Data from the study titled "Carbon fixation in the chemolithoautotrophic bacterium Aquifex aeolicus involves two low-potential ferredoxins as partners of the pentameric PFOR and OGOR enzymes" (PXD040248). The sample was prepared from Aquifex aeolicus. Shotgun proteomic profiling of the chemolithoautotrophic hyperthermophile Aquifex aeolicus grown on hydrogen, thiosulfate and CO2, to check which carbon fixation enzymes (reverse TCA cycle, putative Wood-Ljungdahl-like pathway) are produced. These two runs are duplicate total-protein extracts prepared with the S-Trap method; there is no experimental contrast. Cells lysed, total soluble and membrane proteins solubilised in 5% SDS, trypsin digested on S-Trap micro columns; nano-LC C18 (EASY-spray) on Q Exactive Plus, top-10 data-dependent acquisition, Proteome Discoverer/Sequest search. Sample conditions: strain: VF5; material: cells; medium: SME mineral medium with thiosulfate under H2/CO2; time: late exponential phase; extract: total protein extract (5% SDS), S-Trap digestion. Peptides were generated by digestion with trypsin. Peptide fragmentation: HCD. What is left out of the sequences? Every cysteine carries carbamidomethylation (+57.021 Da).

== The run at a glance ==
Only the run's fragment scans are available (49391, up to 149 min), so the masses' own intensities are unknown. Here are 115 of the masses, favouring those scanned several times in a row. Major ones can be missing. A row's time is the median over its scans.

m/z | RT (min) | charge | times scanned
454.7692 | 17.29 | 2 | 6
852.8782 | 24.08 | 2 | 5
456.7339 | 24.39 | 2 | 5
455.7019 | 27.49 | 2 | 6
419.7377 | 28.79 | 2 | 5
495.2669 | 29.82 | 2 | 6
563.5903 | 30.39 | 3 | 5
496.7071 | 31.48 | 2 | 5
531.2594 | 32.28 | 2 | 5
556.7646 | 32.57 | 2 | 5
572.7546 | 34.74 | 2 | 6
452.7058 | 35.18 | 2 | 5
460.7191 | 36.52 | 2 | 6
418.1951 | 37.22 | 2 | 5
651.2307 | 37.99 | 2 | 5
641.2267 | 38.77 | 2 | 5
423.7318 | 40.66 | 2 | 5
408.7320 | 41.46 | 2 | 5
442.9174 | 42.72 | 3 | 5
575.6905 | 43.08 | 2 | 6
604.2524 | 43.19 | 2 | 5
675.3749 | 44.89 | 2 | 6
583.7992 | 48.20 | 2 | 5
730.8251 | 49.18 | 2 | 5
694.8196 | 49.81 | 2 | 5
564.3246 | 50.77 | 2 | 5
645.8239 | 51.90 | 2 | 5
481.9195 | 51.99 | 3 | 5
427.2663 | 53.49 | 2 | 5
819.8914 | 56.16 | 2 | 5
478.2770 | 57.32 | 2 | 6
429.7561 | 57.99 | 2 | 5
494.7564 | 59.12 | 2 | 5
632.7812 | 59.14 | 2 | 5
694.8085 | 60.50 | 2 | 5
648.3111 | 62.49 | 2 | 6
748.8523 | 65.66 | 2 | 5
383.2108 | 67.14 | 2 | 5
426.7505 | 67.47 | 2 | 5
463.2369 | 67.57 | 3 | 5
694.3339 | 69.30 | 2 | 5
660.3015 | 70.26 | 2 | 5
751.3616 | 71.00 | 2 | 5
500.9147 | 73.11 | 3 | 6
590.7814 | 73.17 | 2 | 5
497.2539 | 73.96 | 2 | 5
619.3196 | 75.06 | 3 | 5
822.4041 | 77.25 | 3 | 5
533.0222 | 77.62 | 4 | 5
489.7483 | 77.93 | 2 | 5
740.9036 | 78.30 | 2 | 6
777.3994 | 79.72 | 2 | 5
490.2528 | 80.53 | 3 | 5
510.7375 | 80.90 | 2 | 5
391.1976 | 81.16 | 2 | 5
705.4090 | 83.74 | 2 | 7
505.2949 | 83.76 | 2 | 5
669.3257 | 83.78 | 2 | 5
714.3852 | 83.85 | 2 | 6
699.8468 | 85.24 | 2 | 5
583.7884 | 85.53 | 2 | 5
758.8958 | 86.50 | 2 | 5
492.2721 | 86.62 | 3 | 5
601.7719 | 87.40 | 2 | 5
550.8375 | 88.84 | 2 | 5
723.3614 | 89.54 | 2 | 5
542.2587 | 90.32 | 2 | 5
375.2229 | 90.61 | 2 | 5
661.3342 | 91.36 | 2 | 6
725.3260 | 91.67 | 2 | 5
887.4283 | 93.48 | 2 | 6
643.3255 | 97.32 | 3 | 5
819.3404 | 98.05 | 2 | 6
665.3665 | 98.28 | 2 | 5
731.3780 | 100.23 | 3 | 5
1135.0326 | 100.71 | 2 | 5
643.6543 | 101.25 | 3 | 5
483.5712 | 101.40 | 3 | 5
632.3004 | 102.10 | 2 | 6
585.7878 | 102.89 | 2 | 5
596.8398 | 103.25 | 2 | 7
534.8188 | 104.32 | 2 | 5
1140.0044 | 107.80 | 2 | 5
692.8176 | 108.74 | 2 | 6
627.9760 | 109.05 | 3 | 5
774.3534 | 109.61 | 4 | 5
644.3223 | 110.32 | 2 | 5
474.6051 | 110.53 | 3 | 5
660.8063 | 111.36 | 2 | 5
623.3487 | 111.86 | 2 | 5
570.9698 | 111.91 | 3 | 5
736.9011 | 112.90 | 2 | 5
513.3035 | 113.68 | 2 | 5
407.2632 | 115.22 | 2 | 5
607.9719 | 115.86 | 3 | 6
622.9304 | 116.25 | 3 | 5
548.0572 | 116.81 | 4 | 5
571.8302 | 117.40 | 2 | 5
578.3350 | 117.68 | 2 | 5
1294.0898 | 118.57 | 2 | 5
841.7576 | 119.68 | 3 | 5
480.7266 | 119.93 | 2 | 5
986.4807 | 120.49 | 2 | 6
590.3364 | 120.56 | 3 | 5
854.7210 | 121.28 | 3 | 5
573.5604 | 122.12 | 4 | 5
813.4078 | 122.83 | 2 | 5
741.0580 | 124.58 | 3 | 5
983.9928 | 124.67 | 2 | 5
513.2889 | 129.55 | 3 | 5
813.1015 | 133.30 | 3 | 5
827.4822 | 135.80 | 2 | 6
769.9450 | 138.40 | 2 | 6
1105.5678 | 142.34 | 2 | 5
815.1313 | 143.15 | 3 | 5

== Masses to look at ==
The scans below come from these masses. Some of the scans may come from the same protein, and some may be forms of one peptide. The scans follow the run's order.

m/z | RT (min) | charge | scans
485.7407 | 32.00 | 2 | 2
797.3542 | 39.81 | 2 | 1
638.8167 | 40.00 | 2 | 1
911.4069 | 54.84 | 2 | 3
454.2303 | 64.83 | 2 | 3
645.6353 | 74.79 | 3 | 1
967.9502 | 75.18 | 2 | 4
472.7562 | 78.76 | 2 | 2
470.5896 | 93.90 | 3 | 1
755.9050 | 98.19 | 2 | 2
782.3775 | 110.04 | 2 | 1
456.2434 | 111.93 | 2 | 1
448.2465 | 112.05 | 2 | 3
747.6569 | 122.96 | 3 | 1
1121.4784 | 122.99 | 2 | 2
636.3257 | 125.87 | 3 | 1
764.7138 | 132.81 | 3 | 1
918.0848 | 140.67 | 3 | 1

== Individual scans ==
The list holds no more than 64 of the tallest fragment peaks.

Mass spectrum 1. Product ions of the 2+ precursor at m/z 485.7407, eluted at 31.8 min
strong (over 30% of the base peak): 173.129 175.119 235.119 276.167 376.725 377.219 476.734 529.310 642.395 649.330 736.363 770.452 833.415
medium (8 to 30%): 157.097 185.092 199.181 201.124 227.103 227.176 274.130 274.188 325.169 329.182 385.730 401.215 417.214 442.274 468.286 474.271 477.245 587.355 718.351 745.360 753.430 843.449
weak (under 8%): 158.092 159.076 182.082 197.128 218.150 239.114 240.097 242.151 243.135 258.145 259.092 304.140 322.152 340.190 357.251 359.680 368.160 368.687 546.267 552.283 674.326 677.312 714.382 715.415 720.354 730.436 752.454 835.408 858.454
Best match: HPSPFETR
Confidence: 0.99
Explained peaks:
157.097 PS-CO internal
158.092 y1-NH3
175.119 y1
185.092 PS internal
235.119 b2
276.167 y2
304.140 b3-H2O
322.152 b3
325.169 y5 2+
359.680 y6-H2O 2+
368.687 y6 2+
417.214 y7 2+
476.734 precursor-H2O 2+
552.283 y4
649.330 y5
718.351 y6-H2O
736.363 y6
833.415 y7

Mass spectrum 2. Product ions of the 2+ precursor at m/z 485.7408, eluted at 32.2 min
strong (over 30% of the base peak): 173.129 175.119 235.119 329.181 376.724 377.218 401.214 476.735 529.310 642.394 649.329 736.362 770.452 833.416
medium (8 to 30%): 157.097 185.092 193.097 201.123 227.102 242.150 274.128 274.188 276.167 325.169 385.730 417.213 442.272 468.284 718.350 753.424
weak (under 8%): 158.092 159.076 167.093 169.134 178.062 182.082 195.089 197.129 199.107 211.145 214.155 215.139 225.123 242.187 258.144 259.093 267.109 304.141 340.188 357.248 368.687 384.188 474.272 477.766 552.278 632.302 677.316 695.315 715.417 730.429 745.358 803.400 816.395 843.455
Same precursor as scan 1 and at about the same time. Recurring here: scan 1's y2, y4, y5, y5 2+, y6, y6 2+, y7 and y7 2+.
Best match: HPSPFETR
Confidence: 0.99
Explained peaks:
158.092 y1-NH3
175.119 y1
235.119 b2
276.167 y2
304.141 b3-H2O
325.169 y5 2+
368.687 y6 2+
417.213 y7 2+
476.735 precursor-H2O 2+
552.278 y4
632.302 y5-NH3
649.329 y5
695.315 b6
718.350 y6-H2O
736.362 y6
816.395 y7-NH3
833.416 y7

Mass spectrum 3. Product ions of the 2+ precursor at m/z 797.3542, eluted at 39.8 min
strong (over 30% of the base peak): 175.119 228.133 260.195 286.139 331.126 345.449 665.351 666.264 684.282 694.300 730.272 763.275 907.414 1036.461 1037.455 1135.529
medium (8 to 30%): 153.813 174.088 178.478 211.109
Best match: SNEQVENVSSSEER
Confidence: 0.90
Explained peaks:
174.088 a2
175.119 y1
331.126 b3
694.300 y6
907.414 y8
1036.461 y9
1037.455 y9 isotope
1135.529 y10

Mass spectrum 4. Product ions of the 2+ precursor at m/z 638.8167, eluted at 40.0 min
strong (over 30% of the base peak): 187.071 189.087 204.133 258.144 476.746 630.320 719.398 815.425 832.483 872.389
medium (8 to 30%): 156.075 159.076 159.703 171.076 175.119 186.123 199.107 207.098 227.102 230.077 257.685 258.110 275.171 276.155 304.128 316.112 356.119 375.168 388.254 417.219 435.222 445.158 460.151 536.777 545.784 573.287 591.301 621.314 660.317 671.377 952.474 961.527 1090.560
Best match: GEEEIKDTVEK
Confidence: 0.99
Explained peaks:
159.076 a2
187.071 b2
258.144 y2-H2O
276.155 y2
316.112 b3
445.158 b4
536.777 y9-H2O 2+
545.784 y9 2+
573.287 y5-H2O
591.301 y5
719.398 y6
832.483 y7
961.527 y8
1090.560 y9

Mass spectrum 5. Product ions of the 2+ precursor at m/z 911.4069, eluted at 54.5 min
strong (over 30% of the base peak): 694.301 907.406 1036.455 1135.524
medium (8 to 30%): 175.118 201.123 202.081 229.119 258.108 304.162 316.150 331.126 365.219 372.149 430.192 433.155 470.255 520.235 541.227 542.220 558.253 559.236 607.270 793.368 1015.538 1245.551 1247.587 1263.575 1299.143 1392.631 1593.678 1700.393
Against scan 3, this peptide measures about 228.11 Da heavier. Shared peaks include that scan's y1, y6, y8, y9 and y10. Moved by the same mass: scan 3's b3 to 559.236 (b5 here).
Best match: EVSNEQVENVSSSEER
Confidence: 0.99
Explained peaks:
175.118 y1
201.123 a2
202.081 SN internal
229.119 b2
258.108 EQ internal
304.162 y2
316.150 b3
331.126 SNE internal
372.149 NEQ internal
430.192 b4
433.155 SSEE internal
520.235 y4
541.227 b5-H2O
542.220 b5-NH3
559.236 b5
607.270 y5
694.301 y6
793.368 y7
907.406 y8
1036.455 y9
1135.524 y10
1245.551 y11-H2O
1263.575 y11
1392.631 y12
1593.678 y14

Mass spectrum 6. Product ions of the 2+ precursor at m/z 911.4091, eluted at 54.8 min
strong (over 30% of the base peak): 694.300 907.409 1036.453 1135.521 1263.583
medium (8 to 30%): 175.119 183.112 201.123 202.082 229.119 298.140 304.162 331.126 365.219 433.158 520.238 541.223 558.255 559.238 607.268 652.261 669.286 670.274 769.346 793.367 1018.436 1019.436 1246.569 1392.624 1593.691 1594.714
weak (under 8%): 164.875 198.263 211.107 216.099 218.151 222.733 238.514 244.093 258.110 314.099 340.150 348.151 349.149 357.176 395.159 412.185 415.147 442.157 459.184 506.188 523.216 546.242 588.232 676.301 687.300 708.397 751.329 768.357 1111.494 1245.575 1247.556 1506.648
The same precursor as scan 5 and at about the same time. Recurring here: that scan's y6, y7, y8, y9, y10, y11, y12 and y14.
Best match: EVSNEQVENVSSSEER
Confidence: 0.99
Explained peaks:
175.119 y1
201.123 a2
202.082 SN internal
211.107 b2-H2O
216.099 NE-CO internal
229.119 b2
244.093 NE internal
258.110 EQ internal
298.140 b3-H2O
304.162 y2
331.126 SNE internal
357.176 EQV internal
412.185 b4-H2O
433.158 SSEE internal
459.184 SNEQ internal
520.238 y4
541.223 b5-H2O
559.238 b5
607.268 y5
669.286 b6-H2O
670.274 b6-NH3
687.300 b6
694.300 y6
768.357 b7-H2O
793.367 y7
907.409 y8
1018.436 y9-H2O
1019.436 y9-NH3
1036.453 y9
1111.494 b10-NH3
1135.521 y10
1245.575 y11-H2O
1263.583 y11
1392.624 y12
1593.691 y14

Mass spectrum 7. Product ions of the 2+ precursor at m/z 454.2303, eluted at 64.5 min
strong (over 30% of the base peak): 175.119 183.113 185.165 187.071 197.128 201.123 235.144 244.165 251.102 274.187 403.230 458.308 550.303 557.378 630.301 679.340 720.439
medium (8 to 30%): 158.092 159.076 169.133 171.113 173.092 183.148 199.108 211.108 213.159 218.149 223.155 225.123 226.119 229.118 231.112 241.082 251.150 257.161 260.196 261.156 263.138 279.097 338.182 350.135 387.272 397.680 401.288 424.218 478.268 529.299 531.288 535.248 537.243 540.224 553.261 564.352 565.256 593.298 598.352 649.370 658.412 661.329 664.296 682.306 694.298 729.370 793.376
Best match: EVEFEVR
Confidence: 0.99
Explained peaks:
158.092 y1-NH3
175.119 y1
201.123 a2
211.108 b2-H2O
229.118 b2
257.161 y2-NH3
274.187 y2
403.230 y3
550.303 y4
661.329 y5-H2O
679.340 y5

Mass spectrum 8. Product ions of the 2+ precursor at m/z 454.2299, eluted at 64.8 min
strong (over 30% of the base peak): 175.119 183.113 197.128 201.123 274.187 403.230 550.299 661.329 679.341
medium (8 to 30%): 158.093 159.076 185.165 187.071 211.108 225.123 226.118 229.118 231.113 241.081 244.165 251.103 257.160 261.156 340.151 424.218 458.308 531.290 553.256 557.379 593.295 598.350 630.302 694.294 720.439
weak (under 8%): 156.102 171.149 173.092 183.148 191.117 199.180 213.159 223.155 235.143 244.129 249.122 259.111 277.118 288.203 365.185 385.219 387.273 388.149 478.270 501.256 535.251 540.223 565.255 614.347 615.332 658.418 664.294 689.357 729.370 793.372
The same precursor as scan 7 and at about the same time. Recurring here: scan 7's b2, y1, y2, y3, y4 and y5.
Best match: EVEFEVR
Confidence: 0.99
Explained peaks:
158.093 y1-NH3
175.119 y1
201.123 a2
211.108 b2-H2O
229.118 b2
249.122 EF-CO internal
257.160 y2-NH3
274.187 y2
277.118 EF internal
340.151 b3-H2O
385.219 y3-H2O
403.230 y3
550.299 y4
661.329 y5-H2O
679.341 y5

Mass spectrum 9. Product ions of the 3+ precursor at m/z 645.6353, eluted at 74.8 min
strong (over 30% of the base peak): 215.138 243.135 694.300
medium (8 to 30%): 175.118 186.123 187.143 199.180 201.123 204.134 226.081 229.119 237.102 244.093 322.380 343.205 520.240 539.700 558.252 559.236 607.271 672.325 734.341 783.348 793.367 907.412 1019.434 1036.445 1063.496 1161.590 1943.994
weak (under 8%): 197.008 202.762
Relative to scan 6, this peptide measures about 113.08 Da heavier. Shared peaks include that scan's y1, y4, y5, y6, y7, y8 and y9. Shifted by that mass: that scan's b5 to 672.325 (b6 here).
Best match: IEVSNEQVENVSSSEER
Confidence: 0.99
Explained peaks:
175.118 y1
201.123 EV-CO internal
215.138 a2
226.081 NE-H2O internal
229.119 EV internal
243.135 b2
244.093 NE internal
520.240 y4
607.271 y5
672.325 b6
694.300 y6
783.348 b7-NH3
793.367 y7
907.412 y8
1019.434 y9-NH3
1036.445 y9

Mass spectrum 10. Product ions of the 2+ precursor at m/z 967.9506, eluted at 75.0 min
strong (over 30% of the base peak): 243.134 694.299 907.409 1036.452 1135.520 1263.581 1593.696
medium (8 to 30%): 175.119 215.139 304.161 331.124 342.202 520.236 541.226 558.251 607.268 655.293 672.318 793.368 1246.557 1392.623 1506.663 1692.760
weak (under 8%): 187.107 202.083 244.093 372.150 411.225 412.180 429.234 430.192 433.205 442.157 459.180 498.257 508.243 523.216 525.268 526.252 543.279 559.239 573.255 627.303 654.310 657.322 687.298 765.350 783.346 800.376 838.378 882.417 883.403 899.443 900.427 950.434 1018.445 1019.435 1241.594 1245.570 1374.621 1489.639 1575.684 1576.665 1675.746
The same neutral mass as scan 9, at another charge and at about the same time. The peaks in common include scan 9's b6, y1, y4, y5, y6, y7, y8 and y9.
Best match: IEVSNEQVENVSSSEER
Confidence: 0.99
Explained peaks:
175.119 y1
187.107 VS internal
202.083 SN internal
215.139 a2
243.134 b2
244.093 NE internal
304.161 y2
331.124 SNE internal
342.202 b3
372.150 NEQ internal
411.225 b4-H2O
429.234 b4
430.192 EVSN internal
433.205 y3
459.180 SNEQ internal
520.236 y4
525.268 b5-H2O
526.252 b5-NH3
543.279 b5
607.268 y5
654.310 b6-H2O
655.293 b6-NH3
672.318 b6
694.299 y6
783.346 b7-NH3
793.368 y7
800.376 b7
838.378 y15-NH3 2+
882.417 b8-NH3
899.443 b8
907.409 y8
1018.445 y9-H2O
1019.435 y9-NH3
1036.452 y9
1135.520 y10
1241.594 b11
1245.570 y11-H2O
1246.557 y11-NH3
1263.581 y11
1374.621 y12-H2O
1392.623 y12
1489.639 y13-NH3
1506.663 y13
1575.684 y14-H2O
1576.665 y14-NH3
1593.696 y14
1675.746 y15-NH3
1692.760 y15

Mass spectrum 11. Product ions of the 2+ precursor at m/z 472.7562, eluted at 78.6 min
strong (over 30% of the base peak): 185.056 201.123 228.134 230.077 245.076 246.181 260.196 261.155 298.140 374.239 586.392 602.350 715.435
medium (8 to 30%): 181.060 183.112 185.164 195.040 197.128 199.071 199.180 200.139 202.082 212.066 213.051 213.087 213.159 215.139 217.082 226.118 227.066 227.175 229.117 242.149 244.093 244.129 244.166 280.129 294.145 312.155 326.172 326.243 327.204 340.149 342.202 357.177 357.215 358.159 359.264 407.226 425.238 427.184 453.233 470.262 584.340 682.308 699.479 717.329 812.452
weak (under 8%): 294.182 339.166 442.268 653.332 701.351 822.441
Best match: DNLENLVK
Confidence: 0.65
Explained peaks:
202.082 a2
212.066 b2-H2O
213.051 b2-NH3
230.077 b2
246.181 y2
327.204 NLV internal
339.166 NLE-H2O internal
357.177 NLE internal
359.264 y3
470.262 LENL internal
584.340 y5-H2O
602.350 y5
682.308 b6-NH3
715.435 y6
812.452 y7-NH3

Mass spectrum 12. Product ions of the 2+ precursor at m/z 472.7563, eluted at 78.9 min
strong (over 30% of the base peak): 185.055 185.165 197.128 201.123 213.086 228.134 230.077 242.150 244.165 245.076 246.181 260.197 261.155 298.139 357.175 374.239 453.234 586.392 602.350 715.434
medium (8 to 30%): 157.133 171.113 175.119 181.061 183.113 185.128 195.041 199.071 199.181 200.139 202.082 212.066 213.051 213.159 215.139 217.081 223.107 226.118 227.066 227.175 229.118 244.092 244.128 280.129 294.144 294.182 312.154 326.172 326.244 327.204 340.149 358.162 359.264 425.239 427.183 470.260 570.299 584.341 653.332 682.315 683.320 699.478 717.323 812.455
Best match: DNLENLVK
Confidence: 0.65
Explained peaks:
202.082 a2
212.066 b2-H2O
213.051 b2-NH3
230.077 b2
246.181 y2
327.204 NLV internal
357.175 NLE internal
359.264 y3
470.260 LENL internal
584.341 y5-H2O
602.350 y5
715.434 y6
812.455 y7-NH3

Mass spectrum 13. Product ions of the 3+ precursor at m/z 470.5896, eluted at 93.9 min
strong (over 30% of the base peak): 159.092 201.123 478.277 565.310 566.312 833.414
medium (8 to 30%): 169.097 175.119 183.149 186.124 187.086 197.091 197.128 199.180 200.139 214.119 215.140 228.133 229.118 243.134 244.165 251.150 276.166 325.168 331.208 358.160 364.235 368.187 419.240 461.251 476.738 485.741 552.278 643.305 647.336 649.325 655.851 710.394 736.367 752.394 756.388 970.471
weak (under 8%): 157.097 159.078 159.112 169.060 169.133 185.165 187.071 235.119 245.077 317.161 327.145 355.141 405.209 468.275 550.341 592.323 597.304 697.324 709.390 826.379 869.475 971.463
Compared with scan 2, the neutral mass is about 439.28 Da heavier. Shared peaks include scan 2's y1, y2, y4, y5, y5 2+, y6 and y7.
Best match: VNLLHPSPFETR
Confidence: 0.99
Explained peaks:
175.119 y1
186.124 a2
197.091 b2-NH3
214.119 b2
276.166 y2
325.168 y5 2+
364.235 LLH internal
405.209 y3
476.738 y8-H2O 2+
478.277 NLLH internal
485.741 y8 2+
552.278 y4
647.336 y11-NH3 2+
649.325 y5
655.851 y11 2+
736.367 y6
833.414 y7
970.471 y8

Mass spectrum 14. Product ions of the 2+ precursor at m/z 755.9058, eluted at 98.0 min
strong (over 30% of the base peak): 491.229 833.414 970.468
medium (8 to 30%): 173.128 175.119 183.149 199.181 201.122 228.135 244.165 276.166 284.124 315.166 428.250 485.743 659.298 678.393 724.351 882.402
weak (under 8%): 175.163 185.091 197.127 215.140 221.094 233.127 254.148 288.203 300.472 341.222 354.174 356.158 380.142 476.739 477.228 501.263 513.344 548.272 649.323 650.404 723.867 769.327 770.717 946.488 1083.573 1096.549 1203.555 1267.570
Compared with scan 13, this peptide measures about 101.05 Da heavier. Recurring here: that scan's y1, y2, y5, y7, y8 and y8 2+. Moved by the same mass: scan 13's b2 to 315.166 (b3 here).
Best match: TVNLLHPSPFETR
Confidence: 0.99
Explained peaks:
173.128 a2
175.119 y1
185.091 PS internal
201.122 b2
228.135 NL internal
276.166 y2
315.166 b3
428.250 b4
476.739 y8-H2O 2+
477.228 y8-NH3 2+
485.743 y8 2+
649.323 y5
659.298 PSPFET internal
678.393 b6
833.414 y7
970.468 y8

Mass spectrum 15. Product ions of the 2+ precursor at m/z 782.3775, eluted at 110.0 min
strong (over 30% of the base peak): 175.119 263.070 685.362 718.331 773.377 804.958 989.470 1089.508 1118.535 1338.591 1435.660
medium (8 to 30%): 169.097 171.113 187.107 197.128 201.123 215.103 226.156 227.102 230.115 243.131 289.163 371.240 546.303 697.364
Best match: KPGYEYEVFFER
Confidence: 0.99
Explained peaks:
175.119 y1
226.156 b2
697.364 y5
718.331 y11 2+
773.377 precursor-H2O 2+
989.470 y7
1118.535 y8
1338.591 y10
1435.660 y11

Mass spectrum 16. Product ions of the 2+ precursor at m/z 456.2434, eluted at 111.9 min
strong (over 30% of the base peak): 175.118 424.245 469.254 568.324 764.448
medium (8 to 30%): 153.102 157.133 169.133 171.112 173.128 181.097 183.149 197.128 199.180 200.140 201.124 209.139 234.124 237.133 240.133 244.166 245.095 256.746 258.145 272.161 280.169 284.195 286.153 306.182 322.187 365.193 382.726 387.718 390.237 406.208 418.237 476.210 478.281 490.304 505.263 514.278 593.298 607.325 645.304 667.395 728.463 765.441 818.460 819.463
Best match: M[Oxidation]PVVFFR
Confidence: 0.99
Explained peaks:
175.118 y1
181.097 b2-CH4SO
245.095 b2
322.187 y2
382.726 y6 2+
424.245 precursor-CH4SO 2+
469.254 y3
568.324 y4
667.395 y5
764.448 y6

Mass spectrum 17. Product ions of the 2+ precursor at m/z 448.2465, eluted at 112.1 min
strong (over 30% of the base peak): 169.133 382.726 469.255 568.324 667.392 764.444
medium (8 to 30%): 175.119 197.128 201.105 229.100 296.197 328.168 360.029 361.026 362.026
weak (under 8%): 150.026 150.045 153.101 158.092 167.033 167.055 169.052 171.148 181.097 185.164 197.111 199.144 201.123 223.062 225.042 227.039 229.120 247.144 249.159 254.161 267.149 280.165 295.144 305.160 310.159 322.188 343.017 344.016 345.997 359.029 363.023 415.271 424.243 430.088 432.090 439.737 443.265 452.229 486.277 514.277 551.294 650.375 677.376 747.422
Against scan 16, this peptide measures about 15.99 Da lighter. Recurring here: scan 16's y1, y2, y3, y4, y5, y6 and y6 2+. Moved by the same mass: scan 16's b2 to 229.100.
Best match: MPVVFFR
Confidence: 0.99
Explained peaks:
158.092 y1-NH3
169.133 PV-CO internal
171.148 VV-CO internal
175.119 y1
197.128 PV internal
199.144 VV internal
201.105 a2
229.100 b2
247.144 VF internal
267.149 FF-CO internal
295.144 FF internal
296.197 PVV internal
305.160 y2-NH3
310.159 b3-H2O
322.188 y2
328.168 b3
382.726 y6 2+
439.737 precursor-NH3 2+
443.265 PVVF internal
452.229 y3-NH3
469.255 y3
551.294 y4-NH3
568.324 y4
667.392 y5
747.422 y6-NH3
764.444 y6

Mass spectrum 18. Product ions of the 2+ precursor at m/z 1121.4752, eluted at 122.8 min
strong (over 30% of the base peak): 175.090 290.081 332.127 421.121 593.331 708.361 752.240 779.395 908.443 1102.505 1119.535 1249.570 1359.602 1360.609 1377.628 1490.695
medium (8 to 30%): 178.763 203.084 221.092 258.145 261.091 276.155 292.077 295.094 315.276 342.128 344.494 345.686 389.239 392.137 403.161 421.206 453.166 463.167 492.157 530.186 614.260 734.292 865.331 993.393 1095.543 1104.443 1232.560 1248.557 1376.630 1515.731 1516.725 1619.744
Best match: AMEMCEIQEPDEAN[Deamidated]GFIEK
Confidence: 0.99
Explained peaks:
175.090 a2
203.084 b2
258.145 y2-H2O
261.091 ME internal
276.155 y2
290.081 CE internal
292.077 MC internal
332.127 b3
342.128 EPD internal
389.239 y3
421.121 EMC internal
463.167 b4
593.331 y5
708.361 y6
752.240 b6
779.395 y7
865.331 b7
908.443 y8
993.393 b8
1102.505 y10-H2O
1249.570 y11
1359.602 y12-H2O
1360.609 y12-NH3
1377.628 y12
1490.695 y13
1619.744 y14

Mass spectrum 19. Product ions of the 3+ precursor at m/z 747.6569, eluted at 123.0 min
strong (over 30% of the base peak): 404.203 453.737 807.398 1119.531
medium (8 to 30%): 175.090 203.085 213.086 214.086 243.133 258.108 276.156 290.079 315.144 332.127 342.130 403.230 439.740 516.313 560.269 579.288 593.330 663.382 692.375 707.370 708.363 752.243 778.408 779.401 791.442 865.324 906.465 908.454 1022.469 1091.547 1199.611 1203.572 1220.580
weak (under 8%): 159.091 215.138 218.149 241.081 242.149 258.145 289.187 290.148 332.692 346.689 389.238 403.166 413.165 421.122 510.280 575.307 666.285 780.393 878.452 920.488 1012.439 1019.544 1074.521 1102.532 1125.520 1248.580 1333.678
Against scan 18, this peptide measures about 0.99 Da lighter. The peaks in common include that scan's b2, b3, b6, b7, y2, y3 and y5. Shifted by that mass: scan 18's y6 to 707.370, y7 to 778.408, y11 to 1248.580.
Best match: AMEMCEIQEPDEANGFIEK
Confidence: 0.99
Explained peaks:
175.090 a2
203.085 b2
258.145 y2-H2O
276.156 y2
332.127 b3
342.130 EPD internal
389.238 y3
403.166 CEI internal
413.165 PDEA internal
421.122 EMC internal
560.269 y10 2+
593.330 y5
707.370 y6
752.243 b6
778.408 y7
865.324 b7
1022.469 y9
1119.531 y10
1248.580 y11

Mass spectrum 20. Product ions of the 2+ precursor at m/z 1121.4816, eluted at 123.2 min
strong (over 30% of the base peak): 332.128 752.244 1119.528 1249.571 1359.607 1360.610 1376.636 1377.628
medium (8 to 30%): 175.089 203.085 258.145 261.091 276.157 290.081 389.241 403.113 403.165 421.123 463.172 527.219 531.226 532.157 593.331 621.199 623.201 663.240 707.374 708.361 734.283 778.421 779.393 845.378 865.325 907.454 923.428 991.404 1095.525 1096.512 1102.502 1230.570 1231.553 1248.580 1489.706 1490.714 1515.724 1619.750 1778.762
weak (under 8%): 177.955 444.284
Best match: AMEMCEIQEPDEANGFIEK isolated at M+1
Confidence: 0.99
Explained peaks:
175.089 a2
203.085 b2
258.145 y2-H2O
261.091 ME internal
276.157 y2
290.081 CE internal
332.128 b3
389.241 y3
403.113 EMC-H2O internal
403.165 CEI internal
421.123 EMC internal
463.172 b4
531.226 CEIQ internal
593.331 y5
623.201 b5
707.374 y6
752.244 b6
778.421 y7
865.325 b7
907.454 y8
1102.502 y10-NH3
1119.528 y10
1230.570 y11-H2O
1231.553 y11-NH3
1248.580 y11
1359.607 y12-NH3
1360.610 y12-NH3 isotope
1376.636 y12
1377.628 y12 isotope
1489.706 y13
1490.714 y13 isotope

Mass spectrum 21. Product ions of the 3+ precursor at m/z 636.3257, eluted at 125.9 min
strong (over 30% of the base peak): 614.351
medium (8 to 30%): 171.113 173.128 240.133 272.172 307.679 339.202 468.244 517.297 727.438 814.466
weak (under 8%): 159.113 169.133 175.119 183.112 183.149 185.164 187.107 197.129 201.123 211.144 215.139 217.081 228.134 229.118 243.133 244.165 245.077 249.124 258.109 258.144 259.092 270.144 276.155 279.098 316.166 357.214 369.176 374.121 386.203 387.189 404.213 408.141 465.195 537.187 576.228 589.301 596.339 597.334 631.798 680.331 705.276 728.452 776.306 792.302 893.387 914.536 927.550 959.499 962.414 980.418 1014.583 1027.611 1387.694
Best match: AVSVYDEESLSIPLQEK
Confidence: 0.99
Explained peaks:
159.113 VS-CO internal
171.113 b2
173.128 SL-CO internal
183.112 SL-H2O internal
183.149 IP-CO internal
187.107 VS internal
201.123 SL internal
211.144 IP internal
217.081 ES internal
240.133 b3-H2O
245.077 DE internal
258.109 QE internal
258.144 b3
259.092 EE internal
276.155 y2
279.098 YD internal
307.679 y5 2+
339.202 b4-H2O
357.214 b4
374.121 DEE internal
386.203 y3-H2O
387.189 y3-NH3
404.213 y3
408.141 YDE internal
465.195 SVYD internal
468.244 PLQE internal
517.297 y4
596.339 y5-H2O
614.351 y5
727.438 y6
814.466 y7
893.387 b8
927.550 y8
962.414 b9-H2O
980.418 b9
1014.583 y9
1387.694 y12

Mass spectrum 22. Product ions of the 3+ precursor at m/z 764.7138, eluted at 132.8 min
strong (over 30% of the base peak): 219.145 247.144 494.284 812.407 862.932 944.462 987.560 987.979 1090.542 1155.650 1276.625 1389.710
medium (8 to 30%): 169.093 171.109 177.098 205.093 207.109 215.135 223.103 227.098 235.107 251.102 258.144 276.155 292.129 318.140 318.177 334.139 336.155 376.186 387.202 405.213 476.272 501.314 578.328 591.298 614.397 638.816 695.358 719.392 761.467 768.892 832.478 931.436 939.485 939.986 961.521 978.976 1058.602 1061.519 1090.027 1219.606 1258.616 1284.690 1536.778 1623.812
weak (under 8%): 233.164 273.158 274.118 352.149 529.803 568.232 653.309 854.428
Against scan 4, the neutral mass is about 1015.50 Da heavier. Recurring here: scan 4's y2, y5, y6, y7 and y8.
Best match: LGFSYTSFLGEEEIKDTVEK
Confidence: 0.99
Explained peaks:
235.107 FS internal
251.102 SY internal
258.144 y2-H2O
274.118 GFS-H2O internal
276.155 y2
292.129 GFS internal
318.177 b3
334.139 SYT-H2O internal
336.155 TSF internal
352.149 SYT internal
387.202 b4-H2O
405.213 b4
476.272 y4
591.298 y5
638.816 y11 2+
695.358 y12 2+
719.392 y6
768.892 y13 2+
812.407 y14 2+
832.478 y7
862.932 y15 2+
944.462 y16 2+
961.521 y8
978.976 y17-H2O 2+
987.979 y17 2+
1061.519 y18 2+
1090.027 y19 2+
1219.606 y10
1258.616 y11-H2O
1276.625 y11
1389.710 y12
1536.778 y13
1623.812 y14

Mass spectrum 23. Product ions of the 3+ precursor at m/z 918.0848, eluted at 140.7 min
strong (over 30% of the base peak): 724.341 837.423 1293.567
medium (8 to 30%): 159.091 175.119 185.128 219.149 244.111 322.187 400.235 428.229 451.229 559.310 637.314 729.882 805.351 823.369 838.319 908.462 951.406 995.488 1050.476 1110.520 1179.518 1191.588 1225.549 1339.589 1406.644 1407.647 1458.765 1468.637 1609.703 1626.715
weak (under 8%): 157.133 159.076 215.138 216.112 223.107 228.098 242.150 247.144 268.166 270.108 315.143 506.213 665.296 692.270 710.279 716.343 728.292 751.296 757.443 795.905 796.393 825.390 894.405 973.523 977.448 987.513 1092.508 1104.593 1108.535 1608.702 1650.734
Best match: GTSYTSMIATLGTENDDSAISWEFR
Confidence: 0.99
Explained peaks:
159.076 b2
159.091 immonium W
175.119 y1
215.138 TL internal
228.098 b3-H2O
322.187 y2
451.229 y3
637.314 y4
710.279 b7-H2O
724.341 y5
728.292 b7
823.369 b8-H2O
837.423 y6
894.405 b9-H2O
908.462 y7
995.488 y8
1092.508 y9-H2O
1108.535 b11-H2O
1110.520 y9
1225.549 y10
1339.589 y11
1468.637 y12
1608.702 y14-H2O
1609.703 y14-H2O isotope
1626.715 y14
Apparently also in the isolation window: IAGWINEVLSNMDDEK (2+, m/z 917.43): b2 185.128, b3 242.150, b4 428.229, y6 751.296, y7 838.319, y8 951.406, y9 1050.476, y10 1179.518, y11 1293.567, y12 1406.644

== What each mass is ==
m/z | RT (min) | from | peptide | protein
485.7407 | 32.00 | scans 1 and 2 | HPSPFETR | pmbA
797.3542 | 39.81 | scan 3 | SNEQVENVSSSEER | pmbA
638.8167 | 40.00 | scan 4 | GEEEIKDTVEK | pmbA
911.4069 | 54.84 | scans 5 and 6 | EVSNEQVENVSSSEER | pmbA
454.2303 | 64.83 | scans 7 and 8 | EVEFEVR | pmbA
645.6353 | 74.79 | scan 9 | IEVSNEQVENVSSSEER | pmbA
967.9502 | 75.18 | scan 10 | IEVSNEQVENVSSSEER | pmbA
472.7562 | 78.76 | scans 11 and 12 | DNLENLVK (uncertain) | pmbA, if the peptide is right
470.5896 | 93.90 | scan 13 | VNLLHPSPFETR | pmbA
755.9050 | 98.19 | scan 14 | TVNLLHPSPFETR | pmbA
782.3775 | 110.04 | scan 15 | KPGYEYEVFFER | pmbA
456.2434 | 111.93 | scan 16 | M[Oxidation]PVVFFR | pmbA
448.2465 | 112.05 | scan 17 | MPVVFFR | pmbA
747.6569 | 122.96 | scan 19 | AMEMCEIQEPDEANGFIEK | pmbA
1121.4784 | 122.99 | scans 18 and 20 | AMEMCEIQEPDEANGFIEK isolated at M+1 | pmbA
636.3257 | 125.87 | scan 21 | AVSVYDEESLSIPLQEK | pmbA
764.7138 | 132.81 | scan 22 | LGFSYTSFLGEEEIKDTVEK | pmbA
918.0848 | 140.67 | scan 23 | GTSYTSMIATLGTENDDSAISWEFR | pmbA

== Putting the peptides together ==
- Scans 1, 2, 3, 4, 5, 6, 7, 8, 9, 10, 13, 14, 15, 16, 17, 18, 19, 20, 21, 22 and 23: 14 peptides of Peptide maturation (pmbA, O67719). These scans cover residues 13-24, 30-46, 58-96, 102-118, 146-152, 165-189, 210-222 and 224-230 of its 441 residues. Scans 11 and 12 may belong here too.